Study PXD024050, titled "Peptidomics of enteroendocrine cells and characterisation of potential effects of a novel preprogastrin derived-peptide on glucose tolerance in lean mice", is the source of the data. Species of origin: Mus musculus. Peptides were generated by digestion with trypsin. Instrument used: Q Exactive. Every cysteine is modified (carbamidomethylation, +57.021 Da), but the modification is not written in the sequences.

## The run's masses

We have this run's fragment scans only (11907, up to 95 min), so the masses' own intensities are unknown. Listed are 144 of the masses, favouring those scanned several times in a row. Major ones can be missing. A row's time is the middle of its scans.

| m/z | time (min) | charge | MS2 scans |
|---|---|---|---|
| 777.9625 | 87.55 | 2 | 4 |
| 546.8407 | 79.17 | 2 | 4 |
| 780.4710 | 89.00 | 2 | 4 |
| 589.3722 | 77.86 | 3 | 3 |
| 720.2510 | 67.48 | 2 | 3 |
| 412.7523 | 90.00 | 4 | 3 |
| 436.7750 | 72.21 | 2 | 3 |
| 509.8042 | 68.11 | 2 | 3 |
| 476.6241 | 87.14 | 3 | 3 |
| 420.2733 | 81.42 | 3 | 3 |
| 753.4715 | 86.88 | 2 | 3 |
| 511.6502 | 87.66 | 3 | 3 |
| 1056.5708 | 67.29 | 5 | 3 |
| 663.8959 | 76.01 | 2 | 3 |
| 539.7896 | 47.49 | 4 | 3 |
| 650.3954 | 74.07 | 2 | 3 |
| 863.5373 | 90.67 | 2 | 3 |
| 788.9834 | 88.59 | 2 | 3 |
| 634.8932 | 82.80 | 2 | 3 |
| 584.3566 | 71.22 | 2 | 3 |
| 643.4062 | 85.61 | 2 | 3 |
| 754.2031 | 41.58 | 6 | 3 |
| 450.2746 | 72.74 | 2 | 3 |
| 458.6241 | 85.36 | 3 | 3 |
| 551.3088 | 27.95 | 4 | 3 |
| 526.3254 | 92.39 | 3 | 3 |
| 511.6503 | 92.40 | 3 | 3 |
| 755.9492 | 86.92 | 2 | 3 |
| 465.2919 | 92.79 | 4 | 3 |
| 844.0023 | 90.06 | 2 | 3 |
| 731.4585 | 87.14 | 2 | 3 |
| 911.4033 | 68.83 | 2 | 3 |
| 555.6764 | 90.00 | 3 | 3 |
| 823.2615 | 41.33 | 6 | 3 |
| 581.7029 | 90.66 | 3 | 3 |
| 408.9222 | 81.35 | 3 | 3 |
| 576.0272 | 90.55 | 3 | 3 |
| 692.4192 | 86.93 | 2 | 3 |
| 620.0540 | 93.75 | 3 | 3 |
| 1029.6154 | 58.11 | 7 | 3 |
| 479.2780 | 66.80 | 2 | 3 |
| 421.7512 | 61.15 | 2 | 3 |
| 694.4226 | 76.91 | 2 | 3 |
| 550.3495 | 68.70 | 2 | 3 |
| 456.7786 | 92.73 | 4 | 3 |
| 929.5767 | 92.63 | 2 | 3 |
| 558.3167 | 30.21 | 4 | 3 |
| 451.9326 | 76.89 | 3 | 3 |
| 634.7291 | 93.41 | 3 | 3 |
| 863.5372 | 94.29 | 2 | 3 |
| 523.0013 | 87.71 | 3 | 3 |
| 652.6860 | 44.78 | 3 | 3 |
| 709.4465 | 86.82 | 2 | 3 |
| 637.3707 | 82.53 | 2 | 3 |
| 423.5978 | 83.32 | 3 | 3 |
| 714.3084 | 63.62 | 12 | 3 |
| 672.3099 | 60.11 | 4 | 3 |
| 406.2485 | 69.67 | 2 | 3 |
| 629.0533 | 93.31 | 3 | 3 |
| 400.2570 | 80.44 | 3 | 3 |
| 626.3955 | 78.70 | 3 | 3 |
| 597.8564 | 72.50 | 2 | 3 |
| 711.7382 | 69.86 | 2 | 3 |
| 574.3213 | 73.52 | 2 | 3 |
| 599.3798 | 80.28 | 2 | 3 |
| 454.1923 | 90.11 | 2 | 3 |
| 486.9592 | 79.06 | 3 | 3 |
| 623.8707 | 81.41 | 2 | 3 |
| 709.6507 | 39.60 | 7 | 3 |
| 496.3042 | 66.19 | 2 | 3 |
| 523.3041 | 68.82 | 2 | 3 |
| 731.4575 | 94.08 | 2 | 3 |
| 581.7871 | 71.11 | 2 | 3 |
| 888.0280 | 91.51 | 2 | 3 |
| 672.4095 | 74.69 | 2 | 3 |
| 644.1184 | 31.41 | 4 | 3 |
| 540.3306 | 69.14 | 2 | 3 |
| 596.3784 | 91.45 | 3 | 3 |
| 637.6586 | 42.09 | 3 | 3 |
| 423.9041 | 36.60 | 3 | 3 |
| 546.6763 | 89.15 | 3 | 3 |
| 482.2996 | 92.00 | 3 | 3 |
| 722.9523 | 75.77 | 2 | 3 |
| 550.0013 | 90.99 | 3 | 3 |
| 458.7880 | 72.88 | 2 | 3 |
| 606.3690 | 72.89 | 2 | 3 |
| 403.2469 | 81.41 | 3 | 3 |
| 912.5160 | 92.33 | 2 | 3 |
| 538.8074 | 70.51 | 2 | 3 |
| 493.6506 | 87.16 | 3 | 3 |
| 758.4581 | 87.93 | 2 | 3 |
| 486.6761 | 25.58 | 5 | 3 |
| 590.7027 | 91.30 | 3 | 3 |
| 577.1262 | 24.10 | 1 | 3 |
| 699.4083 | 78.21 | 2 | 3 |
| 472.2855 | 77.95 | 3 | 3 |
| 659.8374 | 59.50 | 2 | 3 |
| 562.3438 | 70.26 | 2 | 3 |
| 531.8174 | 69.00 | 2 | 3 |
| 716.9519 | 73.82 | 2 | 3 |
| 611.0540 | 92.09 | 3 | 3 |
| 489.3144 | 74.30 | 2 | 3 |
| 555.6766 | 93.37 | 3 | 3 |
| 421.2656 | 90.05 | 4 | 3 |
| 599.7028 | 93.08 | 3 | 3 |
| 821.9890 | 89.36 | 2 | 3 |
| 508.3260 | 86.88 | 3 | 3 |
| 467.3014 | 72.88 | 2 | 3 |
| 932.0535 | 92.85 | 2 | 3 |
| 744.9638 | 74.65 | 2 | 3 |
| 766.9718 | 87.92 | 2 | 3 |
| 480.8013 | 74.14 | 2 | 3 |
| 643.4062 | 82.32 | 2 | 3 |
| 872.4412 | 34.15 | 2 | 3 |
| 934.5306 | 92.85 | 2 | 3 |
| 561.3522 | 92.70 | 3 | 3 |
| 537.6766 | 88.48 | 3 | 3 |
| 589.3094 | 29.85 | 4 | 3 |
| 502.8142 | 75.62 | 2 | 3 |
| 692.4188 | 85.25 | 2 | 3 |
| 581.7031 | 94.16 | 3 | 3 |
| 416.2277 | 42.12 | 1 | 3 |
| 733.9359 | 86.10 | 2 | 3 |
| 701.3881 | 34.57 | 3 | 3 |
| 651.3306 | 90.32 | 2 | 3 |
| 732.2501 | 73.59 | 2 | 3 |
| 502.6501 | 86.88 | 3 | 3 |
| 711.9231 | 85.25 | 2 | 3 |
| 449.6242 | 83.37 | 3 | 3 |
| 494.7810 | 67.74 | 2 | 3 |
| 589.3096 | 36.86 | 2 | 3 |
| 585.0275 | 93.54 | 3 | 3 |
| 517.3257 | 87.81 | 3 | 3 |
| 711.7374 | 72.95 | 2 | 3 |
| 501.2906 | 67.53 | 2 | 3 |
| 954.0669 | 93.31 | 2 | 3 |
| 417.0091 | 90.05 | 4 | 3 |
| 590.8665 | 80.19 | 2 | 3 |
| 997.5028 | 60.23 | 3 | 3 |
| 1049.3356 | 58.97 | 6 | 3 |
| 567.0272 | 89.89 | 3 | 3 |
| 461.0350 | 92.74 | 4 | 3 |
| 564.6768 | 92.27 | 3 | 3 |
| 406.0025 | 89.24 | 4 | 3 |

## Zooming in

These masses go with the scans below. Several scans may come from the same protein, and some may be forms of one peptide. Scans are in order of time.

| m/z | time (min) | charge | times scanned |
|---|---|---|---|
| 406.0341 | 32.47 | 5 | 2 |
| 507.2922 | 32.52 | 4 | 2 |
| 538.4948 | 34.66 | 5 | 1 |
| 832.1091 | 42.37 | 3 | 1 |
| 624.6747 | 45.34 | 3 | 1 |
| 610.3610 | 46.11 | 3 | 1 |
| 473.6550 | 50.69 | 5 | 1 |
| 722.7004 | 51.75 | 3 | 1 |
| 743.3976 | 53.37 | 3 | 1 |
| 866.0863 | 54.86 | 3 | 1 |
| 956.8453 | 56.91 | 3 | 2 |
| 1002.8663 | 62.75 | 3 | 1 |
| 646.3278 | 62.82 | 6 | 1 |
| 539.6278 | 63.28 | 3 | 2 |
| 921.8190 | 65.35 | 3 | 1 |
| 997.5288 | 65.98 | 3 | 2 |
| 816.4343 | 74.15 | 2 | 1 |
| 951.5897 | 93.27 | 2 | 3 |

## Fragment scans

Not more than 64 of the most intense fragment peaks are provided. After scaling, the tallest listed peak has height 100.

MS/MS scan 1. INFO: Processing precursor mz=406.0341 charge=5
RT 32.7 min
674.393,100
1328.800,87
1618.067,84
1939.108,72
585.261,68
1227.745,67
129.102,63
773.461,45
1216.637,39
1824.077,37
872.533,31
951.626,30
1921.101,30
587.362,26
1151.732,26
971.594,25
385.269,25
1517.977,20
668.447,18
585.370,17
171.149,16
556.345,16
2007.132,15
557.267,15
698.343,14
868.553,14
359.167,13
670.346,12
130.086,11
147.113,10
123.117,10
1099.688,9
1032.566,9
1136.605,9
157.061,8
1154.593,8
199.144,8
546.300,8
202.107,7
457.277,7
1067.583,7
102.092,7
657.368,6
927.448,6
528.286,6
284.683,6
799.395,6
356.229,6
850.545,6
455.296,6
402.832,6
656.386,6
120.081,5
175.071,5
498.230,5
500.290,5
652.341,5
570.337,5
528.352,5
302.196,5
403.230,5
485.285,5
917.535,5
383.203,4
Top hit: SDRPELTGAKVVVSGGRGLK
Estimated confidence: firm, 99%
Source protein: Electron transfer flavoprotein subunit alpha, mitochondrial (Etfa, Q99LC5)
Fragment matches: {"129.102": "y1-H2O", "130.086": "y1-NH3", "147.113": "y1", "171.149": "internal-VV-CO", "175.071": "a2", "199.144": "internal-VV", "356.229": "internal-GAKV", "359.167": "b3", "383.203": "internal-RPE", "498.230": "internal-DRPE", "557.267": "a5", "570.337": "y6-NH3", "585.261": "b5", "587.362": "y6", "656.386": "y7-H2O", "657.368": "y7-NH3", "670.346": "a6", "674.393": "y7", "698.343": "b6", "773.461": "y8", "799.395": "b7", "872.533": "y9", "927.448": "b9", "971.594": "y10", "1099.688": "y11", "1136.605": "b11-H2O", "1227.745": "y13", "1328.800": "y14", "1824.077": "y18", "1921.101": "y19-H2O", "1939.108": "y19"}

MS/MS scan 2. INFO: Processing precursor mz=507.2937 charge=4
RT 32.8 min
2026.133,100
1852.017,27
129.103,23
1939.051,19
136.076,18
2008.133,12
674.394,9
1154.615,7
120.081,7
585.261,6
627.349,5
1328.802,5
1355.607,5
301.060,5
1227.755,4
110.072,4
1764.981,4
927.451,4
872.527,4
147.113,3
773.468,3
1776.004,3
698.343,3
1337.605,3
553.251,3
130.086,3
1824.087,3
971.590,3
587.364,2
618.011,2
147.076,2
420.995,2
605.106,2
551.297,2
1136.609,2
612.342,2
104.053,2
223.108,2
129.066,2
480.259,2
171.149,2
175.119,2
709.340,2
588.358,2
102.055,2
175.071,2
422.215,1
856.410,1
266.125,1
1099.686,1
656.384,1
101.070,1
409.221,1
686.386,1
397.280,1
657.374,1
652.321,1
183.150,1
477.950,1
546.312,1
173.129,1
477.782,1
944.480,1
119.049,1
Same neutral mass as scan 1, in a different charge state and at about the same time. Recurring here: that scan's y7, y8, y9, y10, y11, y13, y14 and y18.
Top hit: SDRPELTGAKVVVSGGRGLK
Estimated confidence: good, 90%
Source protein: Electron transfer flavoprotein subunit alpha, mitochondrial (Etfa, Q99LC5)
Fragment matches: {"102.055": "imm(E)", "129.103": "y1-H2O", "130.086": "y1-NH3", "147.113": "y1", "175.071": "a2", "477.782": "y10-NH3++", "585.261": "b5", "587.364": "y6", "627.349": "b12++", "656.384": "y7-H2O", "657.374": "y7-NH3", "674.394": "y7", "698.343": "b6", "773.468": "y8", "856.410": "b8", "872.527": "y9", "927.451": "b9", "971.590": "y10", "1099.686": "y11", "1136.609": "b11-H2O", "1154.615": "b11", "1227.755": "y13", "1328.802": "y14", "1824.087": "y18", "2026.133": "precursor"}

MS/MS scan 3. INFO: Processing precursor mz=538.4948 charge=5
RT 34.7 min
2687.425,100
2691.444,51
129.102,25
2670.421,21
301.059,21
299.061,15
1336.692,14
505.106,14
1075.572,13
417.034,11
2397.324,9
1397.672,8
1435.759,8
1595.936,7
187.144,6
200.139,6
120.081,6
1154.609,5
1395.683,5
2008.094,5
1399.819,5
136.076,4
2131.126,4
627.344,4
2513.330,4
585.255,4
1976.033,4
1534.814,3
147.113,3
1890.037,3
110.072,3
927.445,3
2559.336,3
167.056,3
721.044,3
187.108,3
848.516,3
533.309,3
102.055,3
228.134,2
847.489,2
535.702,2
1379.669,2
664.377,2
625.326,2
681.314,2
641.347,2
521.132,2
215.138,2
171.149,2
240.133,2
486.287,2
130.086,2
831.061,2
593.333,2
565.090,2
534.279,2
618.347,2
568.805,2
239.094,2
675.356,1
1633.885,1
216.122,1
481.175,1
Compared with scan 2, this peptide measures about 662.29 Da heavier. Shared peaks include scan 2's b5, b9, b11, b12++ and y1. Shifted by that mass: scan 2's y7 to 1336.692 (y13 here), y8 to 1435.759 (y14 here), y9 to 1534.814 (y15 here), y10 to 1633.885 (y16 here), y13 to 1890.037 (y19 here).
Top hit: SDRPELTGAKVVVSGGRGLKSGENFK
Estimated confidence: good, 90%
Source protein: Electron transfer flavoprotein subunit alpha, mitochondrial (Etfa, Q99LC5)
Fragment matches: {"102.055": "imm(E)", "120.081": "imm(F)", "129.102": "y1-H2O", "130.086": "y1-NH3", "147.113": "y1", "568.805": "b11-H2O++", "585.255": "b5", "618.347": "b12-H2O++", "625.326": "y12++", "627.344": "b12++", "664.377": "y20+++", "681.314": "y6", "927.445": "b9", "1154.609": "b11", "1336.692": "y13", "1435.759": "y14", "1534.814": "y15", "1633.885": "y16", "1890.037": "y19", "2008.094": "b20"}

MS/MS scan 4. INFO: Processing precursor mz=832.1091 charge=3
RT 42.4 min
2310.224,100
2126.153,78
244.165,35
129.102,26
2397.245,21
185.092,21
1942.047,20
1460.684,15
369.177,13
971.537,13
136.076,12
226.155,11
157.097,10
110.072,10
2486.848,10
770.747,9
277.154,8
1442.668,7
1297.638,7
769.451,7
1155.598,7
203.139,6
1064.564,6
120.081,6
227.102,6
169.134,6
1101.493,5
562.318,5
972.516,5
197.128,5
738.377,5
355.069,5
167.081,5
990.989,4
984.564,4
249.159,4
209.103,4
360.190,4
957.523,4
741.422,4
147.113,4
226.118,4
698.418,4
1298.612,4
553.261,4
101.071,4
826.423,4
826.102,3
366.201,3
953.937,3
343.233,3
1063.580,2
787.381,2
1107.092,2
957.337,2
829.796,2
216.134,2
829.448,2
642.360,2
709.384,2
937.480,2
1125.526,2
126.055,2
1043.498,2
Top hit: PSPSPSPSLSSTQSAVSKAGAGAVVPK
Estimated confidence: firm, 99%
Source protein: NADH dehydrogenase [ubiquinone] iron-sulfur protein 7, mitochondrial (Ndufs7, Q9DC70)
Fragment matches: {"101.071": "imm(Q)", "129.102": "y1-H2O", "147.113": "y1", "157.097": "a2", "167.081": "b2-H2O", "169.134": "internal-VP-CO", "185.092": "b2", "197.128": "internal-VP", "216.134": "internal-SK", "226.155": "y2-H2O", "244.165": "y2", "343.233": "y3", "369.177": "b4", "553.261": "b6", "698.418": "y8", "769.451": "y9", "770.747": "y25+++", "826.102": "precursor-H2O+++", "826.423": "precursor-NH3+++", "937.480": "b10", "971.537": "y21++", "984.564": "y11", "1063.580": "y23++", "1107.092": "y24++", "1125.526": "b12", "1155.598": "y25++", "1942.047": "y21", "2126.153": "y23", "2310.224": "y25", "2397.245": "y26"}

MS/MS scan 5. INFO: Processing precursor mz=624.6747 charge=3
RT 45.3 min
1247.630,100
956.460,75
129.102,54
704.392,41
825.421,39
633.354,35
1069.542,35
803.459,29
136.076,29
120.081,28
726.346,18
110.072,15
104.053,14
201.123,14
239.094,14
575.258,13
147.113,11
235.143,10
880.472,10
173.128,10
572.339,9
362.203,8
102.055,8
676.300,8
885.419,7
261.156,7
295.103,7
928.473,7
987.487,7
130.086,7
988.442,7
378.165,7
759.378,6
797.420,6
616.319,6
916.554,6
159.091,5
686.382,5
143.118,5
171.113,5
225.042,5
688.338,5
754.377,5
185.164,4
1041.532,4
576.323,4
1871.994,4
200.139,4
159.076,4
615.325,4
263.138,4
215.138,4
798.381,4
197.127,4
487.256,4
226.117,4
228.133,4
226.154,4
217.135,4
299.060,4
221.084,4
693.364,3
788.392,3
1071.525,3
Top hit: ASPRQADVMIVAGTLTNK
Estimated confidence: firm, 99%
Source protein: NADH dehydrogenase [ubiquinone] iron-sulfur protein 7, mitochondrial (Ndufs7, Q9DC70)
Fragment matches: {"104.053": "imm(M)", "129.102": "y1-H2O", "130.086": "y1-NH3", "143.118": "internal-VA-CO", "147.113": "y1", "159.076": "b2", "171.113": "internal-VA", "197.127": "internal-TL-H2O", "215.138": "internal-TL", "228.133": "a3", "261.156": "y2", "362.203": "y3", "633.354": "y6", "686.382": "y7-H2O", "704.392": "y7", "726.346": "b7", "797.420": "b16-H2O++", "803.459": "y8", "825.421": "b8", "956.460": "b9", "1069.542": "b10", "1871.994": "precursor"}

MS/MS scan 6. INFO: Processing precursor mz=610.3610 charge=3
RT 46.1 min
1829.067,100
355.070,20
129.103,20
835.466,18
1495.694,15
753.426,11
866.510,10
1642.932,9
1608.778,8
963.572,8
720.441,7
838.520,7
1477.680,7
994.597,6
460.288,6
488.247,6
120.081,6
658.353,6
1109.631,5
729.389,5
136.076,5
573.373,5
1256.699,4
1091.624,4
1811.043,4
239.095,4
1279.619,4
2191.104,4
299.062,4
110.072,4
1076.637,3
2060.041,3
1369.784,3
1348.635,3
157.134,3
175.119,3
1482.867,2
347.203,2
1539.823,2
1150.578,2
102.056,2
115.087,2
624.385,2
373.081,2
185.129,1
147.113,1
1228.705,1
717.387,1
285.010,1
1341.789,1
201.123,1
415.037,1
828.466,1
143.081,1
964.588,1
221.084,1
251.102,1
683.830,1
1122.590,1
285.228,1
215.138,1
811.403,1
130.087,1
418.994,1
Top hit: PRKIEEIKDFLLTAR
Estimated confidence: firm, 99%
Source protein: Large ribosomal subunit protein eL38 (Rpl38, Q9JJI8)
Fragment matches: {"102.056": "imm(E)", "120.081": "imm(F)", "175.119": "y1", "347.203": "y3", "460.288": "y4", "573.373": "y5", "624.385": "b5", "720.441": "y6", "753.426": "b6", "835.466": "y7", "838.520": "a7", "866.510": "b7", "994.597": "b8", "1076.637": "y9", "1091.624": "b9-H2O", "1109.631": "b9", "1228.705": "a10", "1256.699": "b10", "1341.789": "a11", "1369.784": "b11", "1482.867": "b12", "1829.067": "precursor"}

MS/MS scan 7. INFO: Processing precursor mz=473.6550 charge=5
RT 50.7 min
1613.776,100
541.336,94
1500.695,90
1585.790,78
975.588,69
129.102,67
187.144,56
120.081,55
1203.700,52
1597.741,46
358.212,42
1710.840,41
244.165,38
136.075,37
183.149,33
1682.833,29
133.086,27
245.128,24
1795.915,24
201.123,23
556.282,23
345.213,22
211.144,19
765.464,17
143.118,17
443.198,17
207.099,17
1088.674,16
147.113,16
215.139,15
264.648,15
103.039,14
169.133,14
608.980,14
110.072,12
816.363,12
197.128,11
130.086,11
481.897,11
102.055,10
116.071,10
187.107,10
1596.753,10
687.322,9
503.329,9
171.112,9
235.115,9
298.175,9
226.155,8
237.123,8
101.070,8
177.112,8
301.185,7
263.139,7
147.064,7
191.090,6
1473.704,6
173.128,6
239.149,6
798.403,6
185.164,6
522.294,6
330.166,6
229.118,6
Top hit: GRNDLMEYAKQHGIPIPVTPK
Estimated confidence: firm, 99%
Source protein: Argininosuccinate synthase (Ass1, P16460)
Fragment matches: {"101.070": "imm(Q)", "102.055": "imm(E)", "110.072": "imm(H)", "129.102": "y1-H2O", "130.086": "y1-NH3", "136.075": "imm(Y)", "147.113": "y1", "226.155": "y2-H2O", "244.165": "y2", "298.175": "internal-PVT", "345.213": "y3", "443.198": "b4", "481.897": "b12+++", "541.336": "y5", "556.282": "b5", "687.322": "b6", "816.363": "b7", "1500.695": "b13", "1585.790": "a14", "1596.753": "b14-NH3", "1613.776": "b14", "1682.833": "a15", "1710.840": "b15"}

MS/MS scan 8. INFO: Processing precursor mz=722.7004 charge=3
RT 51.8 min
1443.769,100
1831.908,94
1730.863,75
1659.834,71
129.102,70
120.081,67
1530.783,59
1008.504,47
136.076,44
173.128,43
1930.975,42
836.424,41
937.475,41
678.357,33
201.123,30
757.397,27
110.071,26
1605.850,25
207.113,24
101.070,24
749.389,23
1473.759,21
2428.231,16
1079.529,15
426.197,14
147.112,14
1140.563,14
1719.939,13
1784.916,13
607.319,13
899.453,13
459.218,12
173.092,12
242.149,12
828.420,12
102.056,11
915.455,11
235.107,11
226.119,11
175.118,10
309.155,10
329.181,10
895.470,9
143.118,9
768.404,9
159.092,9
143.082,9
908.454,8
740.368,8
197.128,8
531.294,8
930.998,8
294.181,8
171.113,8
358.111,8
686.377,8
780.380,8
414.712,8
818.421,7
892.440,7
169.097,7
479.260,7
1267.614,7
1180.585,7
Top hit: TVQTAAANAASTAATSAAQNAFK
Estimated confidence: firm, 99%
Source protein: Secretory carrier-associated membrane protein 1 (Scamp1, Q8K021)
Fragment matches: {"101.070": "imm(Q)", "120.081": "imm(F)", "129.102": "y1-H2O", "147.112": "y1", "173.128": "a2", "201.123": "b2", "294.181": "y2", "329.181": "b3", "479.260": "y4", "607.319": "y5", "678.357": "y6", "749.389": "y7", "818.421": "y8-H2O", "828.420": "b9", "836.424": "y8", "899.453": "b10", "937.475": "y9", "1008.504": "y10", "1079.529": "y11", "1140.563": "b13-H2O", "1180.585": "y12", "1267.614": "y13"}

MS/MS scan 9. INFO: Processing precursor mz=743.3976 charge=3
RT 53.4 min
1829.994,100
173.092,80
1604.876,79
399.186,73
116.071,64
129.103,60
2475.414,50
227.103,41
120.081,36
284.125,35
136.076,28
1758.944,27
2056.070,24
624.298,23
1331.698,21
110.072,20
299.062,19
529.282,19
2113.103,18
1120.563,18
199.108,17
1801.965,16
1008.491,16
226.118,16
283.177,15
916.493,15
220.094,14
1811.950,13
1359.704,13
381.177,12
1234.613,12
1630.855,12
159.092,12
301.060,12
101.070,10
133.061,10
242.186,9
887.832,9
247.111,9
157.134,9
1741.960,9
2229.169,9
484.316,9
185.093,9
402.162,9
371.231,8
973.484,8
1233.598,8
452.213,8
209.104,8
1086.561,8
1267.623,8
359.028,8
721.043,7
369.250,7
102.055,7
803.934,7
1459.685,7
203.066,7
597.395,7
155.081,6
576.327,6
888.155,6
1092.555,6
Top hit: LKELIFQETARFQPGAPEGP
Estimated confidence: good, 90%
Source protein: Mitogen-activated protein kinase 3 (Mapk3, Q63844)
Fragment matches: {"101.070": "imm(Q)", "102.055": "imm(E)", "116.071": "y1", "120.081": "imm(F)", "155.081": "y2-H2O", "173.092": "y2", "199.108": "internal-PE-CO", "226.118": "internal-QP", "227.103": "internal-PE", "242.186": "b2", "284.125": "y3-H2O", "371.231": "b3", "381.177": "y4-H2O", "399.186": "y4", "452.213": "y5-H2O", "484.316": "b4", "597.395": "b5", "624.298": "y7", "1604.876": "b13", "1758.944": "b15", "1829.994": "b16", "2056.070": "b18", "2113.103": "b19"}

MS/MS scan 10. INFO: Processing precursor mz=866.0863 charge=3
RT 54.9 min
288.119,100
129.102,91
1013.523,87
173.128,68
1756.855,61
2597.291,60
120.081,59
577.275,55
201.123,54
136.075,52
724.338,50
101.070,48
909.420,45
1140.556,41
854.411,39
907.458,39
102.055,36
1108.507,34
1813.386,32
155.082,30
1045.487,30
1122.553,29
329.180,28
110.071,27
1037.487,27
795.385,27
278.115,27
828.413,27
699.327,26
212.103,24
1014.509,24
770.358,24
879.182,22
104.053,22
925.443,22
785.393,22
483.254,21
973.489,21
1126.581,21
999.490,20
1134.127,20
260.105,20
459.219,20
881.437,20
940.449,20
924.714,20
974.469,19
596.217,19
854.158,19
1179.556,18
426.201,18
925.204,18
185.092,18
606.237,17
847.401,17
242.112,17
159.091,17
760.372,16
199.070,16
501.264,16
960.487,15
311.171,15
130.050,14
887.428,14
Compared with scan 8, the neutral mass is about 430.16 Da heavier. The peaks in common include scan 8's b2, b3 and b9. Shifted by that mass: that scan's y1 to 577.275 (y5 here), y2 to 724.338 (y6 here), y4 to 909.420 (y8 here), y5 to 1037.487 (y9 here), y6 to 1108.507 (y10 here).
Top hit: TVQTAAANAASTAATSAAQNAFKGNQM
Estimated confidence: good, 90%
Source protein: Secretory carrier-associated membrane protein 1 (Scamp1, Q8K021)
Fragment matches: {"101.070": "imm(Q)", "104.053": "imm(M)", "120.081": "imm(F)", "173.128": "a2", "201.123": "b2", "260.105": "y2-H2O", "278.115": "y2", "311.171": "b3-H2O", "329.180": "b3", "483.254": "b5-H2O", "501.264": "b5", "577.275": "y5", "724.338": "y6", "795.385": "y7", "828.413": "b9", "881.437": "b10-H2O", "909.420": "y8", "1037.487": "y9", "1108.507": "y10", "1140.556": "b13-H2O", "1179.556": "y11"}

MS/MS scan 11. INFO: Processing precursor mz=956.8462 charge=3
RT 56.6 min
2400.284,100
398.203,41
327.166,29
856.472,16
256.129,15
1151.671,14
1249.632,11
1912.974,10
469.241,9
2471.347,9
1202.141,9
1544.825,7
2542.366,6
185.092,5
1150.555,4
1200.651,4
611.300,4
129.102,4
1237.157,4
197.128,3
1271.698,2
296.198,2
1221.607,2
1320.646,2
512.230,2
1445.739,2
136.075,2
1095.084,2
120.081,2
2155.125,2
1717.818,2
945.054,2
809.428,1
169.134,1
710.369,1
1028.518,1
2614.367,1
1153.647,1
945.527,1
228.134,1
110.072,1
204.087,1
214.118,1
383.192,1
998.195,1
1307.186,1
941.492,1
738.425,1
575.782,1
Top hit: [+42.0106]-AAAAAAPGGGGGEPRGTAGVVPVVPGEVEVVK
Estimated confidence: good, 90%
Source protein: Mitogen-activated protein kinase 3 (Mapk3, Q63844)
Fragment matches: {"129.102": "y1-H2O", "169.134": "internal-VP-CO", "185.092": "b2", "197.128": "internal-VP", "214.118": "internal-AAA", "228.134": "a3", "256.129": "b3", "296.198": "internal-VVP", "327.166": "b4", "383.192": "internal-VPGE", "398.203": "b5", "469.241": "b6", "611.300": "internal-PGEVEV", "856.472": "y8", "945.054": "y19++", "1095.084": "y23++", "1151.671": "y11", "1200.651": "y26++", "1271.698": "y28++", "1307.186": "y29++", "2400.284": "y26", "2471.347": "y27", "2542.366": "y28"}

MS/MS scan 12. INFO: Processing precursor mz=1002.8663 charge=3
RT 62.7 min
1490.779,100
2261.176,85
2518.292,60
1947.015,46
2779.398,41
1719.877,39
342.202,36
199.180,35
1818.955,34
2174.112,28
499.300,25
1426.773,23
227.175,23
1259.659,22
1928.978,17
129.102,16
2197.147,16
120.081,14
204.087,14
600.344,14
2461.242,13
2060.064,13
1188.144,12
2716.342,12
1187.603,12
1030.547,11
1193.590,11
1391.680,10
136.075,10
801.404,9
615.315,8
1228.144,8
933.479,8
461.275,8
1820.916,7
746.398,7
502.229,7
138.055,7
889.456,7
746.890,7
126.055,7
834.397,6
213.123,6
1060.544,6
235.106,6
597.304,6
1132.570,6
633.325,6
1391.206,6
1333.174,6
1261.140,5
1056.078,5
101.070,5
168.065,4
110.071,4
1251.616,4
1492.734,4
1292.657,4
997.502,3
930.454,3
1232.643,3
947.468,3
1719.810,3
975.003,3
Top hit: LLDFGSLSNLQVTQPTVGM[+15.9949]NFKTPRGAV
Estimated confidence: firm, 99%
Source protein: Small ribosomal subunit protein eS17 (Rps17, P63276)
Fragment matches: {"101.070": "imm(Q)", "120.081": "imm(F)", "199.180": "a2", "227.175": "b2", "342.202": "b3", "499.300": "y5", "502.229": "internal-PTVGM[+15.9949]", "597.304": "y11++", "600.344": "y6", "615.315": "b6-H2O", "633.325": "b6", "746.398": "b7", "801.404": "y15-NH3++", "930.454": "b9-NH3", "947.468": "b9", "1030.547": "y19++", "1193.590": "y11", "1259.659": "y24++", "1292.657": "y12", "1333.174": "y25++", "1426.773": "y14-CH4SO", "1490.779": "y14", "1719.877": "y16", "1818.955": "y17", "1928.978": "y18-H2O", "1947.015": "y18", "2060.064": "y19", "2174.112": "y20", "2261.176": "y21", "2461.242": "y23", "2518.292": "y24"}

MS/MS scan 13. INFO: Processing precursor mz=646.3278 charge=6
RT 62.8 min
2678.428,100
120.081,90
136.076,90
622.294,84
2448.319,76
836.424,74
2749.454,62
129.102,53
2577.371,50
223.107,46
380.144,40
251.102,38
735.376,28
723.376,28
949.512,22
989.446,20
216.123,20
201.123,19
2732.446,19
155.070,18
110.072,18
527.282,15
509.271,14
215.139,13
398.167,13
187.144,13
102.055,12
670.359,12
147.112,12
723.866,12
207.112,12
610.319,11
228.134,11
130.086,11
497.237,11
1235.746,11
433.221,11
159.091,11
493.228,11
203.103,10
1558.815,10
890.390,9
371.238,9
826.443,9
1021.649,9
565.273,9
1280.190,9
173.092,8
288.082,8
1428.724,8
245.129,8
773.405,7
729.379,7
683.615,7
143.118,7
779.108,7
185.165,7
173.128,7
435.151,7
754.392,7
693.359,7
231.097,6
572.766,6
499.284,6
Top hit: EALNVFGDDYATEDGTGVRDYIHVVDLAKGHIAALK
Estimated confidence: tentative, 60%
Source protein: UDP-glucose 4-epimerase (Gale, Q8R059), if the peptide is right
Fragment matches: {"102.055": "a1", "110.072": "imm(H)", "120.081": "imm(F)", "129.102": "y1-H2O", "130.086": "y1-NH3", "136.076": "imm(Y)", "147.112": "y1", "173.092": "a2", "203.103": "internal-TE-CO", "228.134": "internal-LN", "231.097": "internal-TE", "288.082": "internal-GDD", "435.151": "internal-FGDD", "499.284": "a5", "509.271": "b5-H2O", "527.282": "b5", "1021.649": "y10", "1235.746": "y12", "1280.190": "y24-H2O++", "2448.319": "y23", "2577.371": "y24", "2678.428": "y25", "2732.446": "y26-NH3", "2749.454": "y26"}

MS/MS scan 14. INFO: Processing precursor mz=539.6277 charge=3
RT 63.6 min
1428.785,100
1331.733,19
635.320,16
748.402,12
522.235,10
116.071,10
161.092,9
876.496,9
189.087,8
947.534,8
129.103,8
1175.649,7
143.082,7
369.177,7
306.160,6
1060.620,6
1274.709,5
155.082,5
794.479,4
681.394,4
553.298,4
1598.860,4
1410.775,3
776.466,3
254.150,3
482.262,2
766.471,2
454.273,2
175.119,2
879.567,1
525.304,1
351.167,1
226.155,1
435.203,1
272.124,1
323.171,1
Top hit: unassigned

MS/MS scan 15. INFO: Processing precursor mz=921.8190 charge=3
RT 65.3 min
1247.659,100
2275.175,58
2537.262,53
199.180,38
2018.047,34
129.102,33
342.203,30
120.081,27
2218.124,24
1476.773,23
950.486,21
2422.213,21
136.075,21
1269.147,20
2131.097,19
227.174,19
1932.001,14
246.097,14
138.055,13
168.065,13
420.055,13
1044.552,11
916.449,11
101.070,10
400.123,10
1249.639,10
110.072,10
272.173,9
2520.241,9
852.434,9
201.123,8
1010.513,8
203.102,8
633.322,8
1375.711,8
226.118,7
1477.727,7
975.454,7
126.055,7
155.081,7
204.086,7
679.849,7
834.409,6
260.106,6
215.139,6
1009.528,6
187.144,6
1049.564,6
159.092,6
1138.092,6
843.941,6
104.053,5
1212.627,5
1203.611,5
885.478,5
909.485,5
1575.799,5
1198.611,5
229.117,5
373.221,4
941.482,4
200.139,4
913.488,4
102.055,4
Against scan 12, the neutral mass is about 243.14 Da lighter. Recurring here: that scan's b2, b3 and b6. Shifted by that mass, divided by the ion's charge: scan 12's y14 to 1247.659 (y11 here), y21 to 2018.047 (y18 here), y23 to 2218.124 (y20 here), y24 to 2275.175 (y21 here), y24++ to 1138.092 (y21++ here).
Top hit: LLDFGSLSNLQVTQPTVGMNFKTPR
Estimated confidence: firm, 99%
Source protein: Small ribosomal subunit protein eS17 (Rps17, P63276)
Fragment matches: {"101.070": "imm(Q)", "104.053": "imm(M)", "120.081": "imm(F)", "199.180": "a2", "201.123": "internal-SL", "226.118": "internal-QP", "227.174": "b2", "229.117": "internal-LD", "272.173": "y2", "342.203": "b3", "373.221": "y3", "633.322": "b6", "679.849": "y12-NH3++", "843.941": "y15-NH3++", "852.434": "y15++", "950.486": "y8", "1009.528": "y18++", "1049.564": "y9", "1138.092": "y21++", "1247.659": "y11", "1269.147": "y23++", "1375.711": "y12", "1476.773": "y13", "2018.047": "y18", "2131.097": "y19", "2218.124": "y20", "2275.175": "y21", "2422.213": "y22", "2520.241": "y23-NH3", "2537.262": "y23"}

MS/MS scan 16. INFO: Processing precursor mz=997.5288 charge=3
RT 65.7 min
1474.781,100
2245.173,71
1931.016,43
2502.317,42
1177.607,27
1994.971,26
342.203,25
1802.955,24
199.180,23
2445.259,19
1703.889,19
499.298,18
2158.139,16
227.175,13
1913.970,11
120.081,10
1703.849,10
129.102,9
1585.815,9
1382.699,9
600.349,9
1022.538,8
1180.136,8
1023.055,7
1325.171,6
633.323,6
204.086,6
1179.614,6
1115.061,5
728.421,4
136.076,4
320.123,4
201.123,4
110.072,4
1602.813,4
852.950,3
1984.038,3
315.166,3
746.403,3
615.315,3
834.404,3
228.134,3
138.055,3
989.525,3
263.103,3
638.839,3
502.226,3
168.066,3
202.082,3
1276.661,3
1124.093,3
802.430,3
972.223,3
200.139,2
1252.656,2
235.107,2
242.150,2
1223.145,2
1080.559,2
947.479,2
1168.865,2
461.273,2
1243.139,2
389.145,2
Compared with scan 12, the neutral mass is about 16.01 Da lighter. Shared peaks include scan 12's b2, b3, b6, b7, b9, y5 and y6. Shifted by that mass: that scan's y12 to 1276.661, y14 to 1474.781, y16 to 1703.889, y17 to 1802.955, y18 to 1931.016.
Top hit: LLDFGSLSNLQVTQPTVGMNFKTPRGAV
Estimated confidence: firm, 99%
Source protein: Small ribosomal subunit protein eS17 (Rps17, P63276)
Fragment matches: {"120.081": "imm(F)", "199.180": "a2", "201.123": "internal-SL", "202.082": "internal-SN", "227.175": "b2", "228.134": "y3-H2O", "235.107": "internal-DF-CO", "242.150": "internal-LQ", "263.103": "internal-DF", "315.166": "internal-LSN", "320.123": "internal-DFG", "342.203": "b3", "499.298": "y5", "600.349": "y6", "615.315": "b6-H2O", "633.323": "b6", "638.839": "y12++", "746.403": "b7", "947.479": "b9", "1022.538": "y19++", "1177.607": "y11", "1179.614": "y22++", "1223.145": "y23++", "1243.139": "y24-NH3++", "1276.661": "y12", "1325.171": "y25++", "1382.699": "y26++", "1474.781": "y14", "1585.815": "y15-NH3", "1602.813": "y15", "1703.889": "y16", "1802.955": "y17", "1913.970": "y18-NH3", "1931.016": "y18", "1984.038": "b19-H2O", "2158.139": "y20", "2245.173": "y21", "2445.259": "y23", "2502.317": "y24"}

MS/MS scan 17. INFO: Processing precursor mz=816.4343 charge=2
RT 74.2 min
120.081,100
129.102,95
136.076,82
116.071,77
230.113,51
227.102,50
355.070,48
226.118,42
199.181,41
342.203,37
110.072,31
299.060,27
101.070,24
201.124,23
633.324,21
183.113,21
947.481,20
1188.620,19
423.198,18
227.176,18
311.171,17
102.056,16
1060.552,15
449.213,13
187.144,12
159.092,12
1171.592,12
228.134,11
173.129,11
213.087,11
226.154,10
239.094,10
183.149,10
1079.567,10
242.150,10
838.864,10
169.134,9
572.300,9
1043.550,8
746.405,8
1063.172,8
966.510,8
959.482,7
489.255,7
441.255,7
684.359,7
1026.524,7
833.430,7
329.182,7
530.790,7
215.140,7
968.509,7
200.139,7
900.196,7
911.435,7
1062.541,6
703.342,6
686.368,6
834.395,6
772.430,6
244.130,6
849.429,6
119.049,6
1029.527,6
Relative to scan 15, the neutral mass is about 1131.58 Da lighter. The peaks in common include that scan's b2, b3 and b6. Shifted by that mass: that scan's y12 to 244.130 (y2 here).
Top hit: LLDFGSLSNLQVTQP
Estimated confidence: firm, 99%
Source protein: Small ribosomal subunit protein eS17 (Rps17, P63276)
Fragment matches: {"101.070": "imm(Q)", "116.071": "y1", "120.081": "imm(F)", "199.181": "a2", "226.118": "y2-H2O", "227.102": "y2-NH3", "227.176": "b2", "244.130": "y2", "311.171": "internal-QVT-H2O", "329.182": "internal-QVT", "342.203": "b3", "572.300": "y5", "633.324": "b6", "746.405": "b7", "833.430": "b8", "947.481": "b9", "1043.550": "b10-NH3", "1060.552": "b10", "1171.592": "b11-NH3", "1188.620": "b11"}

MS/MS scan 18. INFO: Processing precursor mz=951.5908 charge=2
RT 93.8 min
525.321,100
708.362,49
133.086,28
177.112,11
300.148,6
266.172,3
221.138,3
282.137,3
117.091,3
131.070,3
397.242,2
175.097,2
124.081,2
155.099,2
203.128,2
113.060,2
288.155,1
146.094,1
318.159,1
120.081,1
Top hit: no reliable match

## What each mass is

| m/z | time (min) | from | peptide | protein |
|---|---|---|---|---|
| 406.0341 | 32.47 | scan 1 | SDRPELTGAKVVVSGGRGLK | Etfa |
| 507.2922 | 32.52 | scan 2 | SDRPELTGAKVVVSGGRGLK | Etfa |
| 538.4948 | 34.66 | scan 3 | SDRPELTGAKVVVSGGRGLKSGENFK | Etfa |
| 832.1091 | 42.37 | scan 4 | PSPSPSPSLSSTQSAVSKAGAGAVVPK | Ndufs7 |
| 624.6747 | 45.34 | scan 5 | ASPRQADVMIVAGTLTNK | Ndufs7 |
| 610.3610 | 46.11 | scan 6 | PRKIEEIKDFLLTAR | Rpl38 |
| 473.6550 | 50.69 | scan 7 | GRNDLMEYAKQHGIPIPVTPK | Ass1 |
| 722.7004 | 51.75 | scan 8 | TVQTAAANAASTAATSAAQNAFK | Scamp1 |
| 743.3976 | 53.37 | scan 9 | LKELIFQETARFQPGAPEGP | Mapk3 |
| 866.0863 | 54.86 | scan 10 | TVQTAAANAASTAATSAAQNAFKGNQM | Scamp1 |
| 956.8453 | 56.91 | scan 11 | [+42.0106]-AAAAAAPGGGGGEPRGTAGVVPVVPGEVEVVK | Mapk3 |
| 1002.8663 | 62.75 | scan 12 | LLDFGSLSNLQVTQPTVGM[+15.9949]NFKTPRGAV | Rps17 |
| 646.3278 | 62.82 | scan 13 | EALNVFGDDYATEDGTGVRDYIHVVDLAKGHIAALK (uncertain) | Gale, if the peptide is right |
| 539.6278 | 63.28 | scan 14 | unknown | - |
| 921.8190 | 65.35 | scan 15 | LLDFGSLSNLQVTQPTVGMNFKTPR | Rps17 |
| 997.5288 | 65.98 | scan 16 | LLDFGSLSNLQVTQPTVGMNFKTPRGAV | Rps17 |
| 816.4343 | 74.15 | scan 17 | LLDFGSLSNLQVTQP | Rps17 |
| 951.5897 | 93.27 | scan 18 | likely an ethoxylated polymer, one of a series 44.026 Da apart in neutral mass | - |

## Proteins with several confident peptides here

- Scans 1, 2 and 3: 2 peptides of Electron transfer flavoprotein subunit alpha, mitochondrial (Etfa, Q99LC5). These scans cover residues 207-232 of its 333 residues.
- Scans 4 and 5: 2 peptides of NADH dehydrogenase [ubiquinone] iron-sulfur protein 7, mitochondrial (Ndufs7, Q9DC70). These scans cover residues 36-62 and 123-140 of its 224 residues.
- Scans 8 and 10: 2 peptides of Secretory carrier-associated membrane protein 1 (Scamp1, Q8K021). These scans cover residues 312-338 of its 338 residues.
- Scans 9 and 11: 2 peptides of Mitogen-activated protein kinase 3 (Mapk3, Q63844). These scans cover residues 2-33 and 361-380 of its 380 residues.
- Scans 12, 15, 16 and 17: 3 peptides of Small ribosomal subunit protein eS17 (Rps17, P63276). These scans cover residues 108-135 of its 135 residues.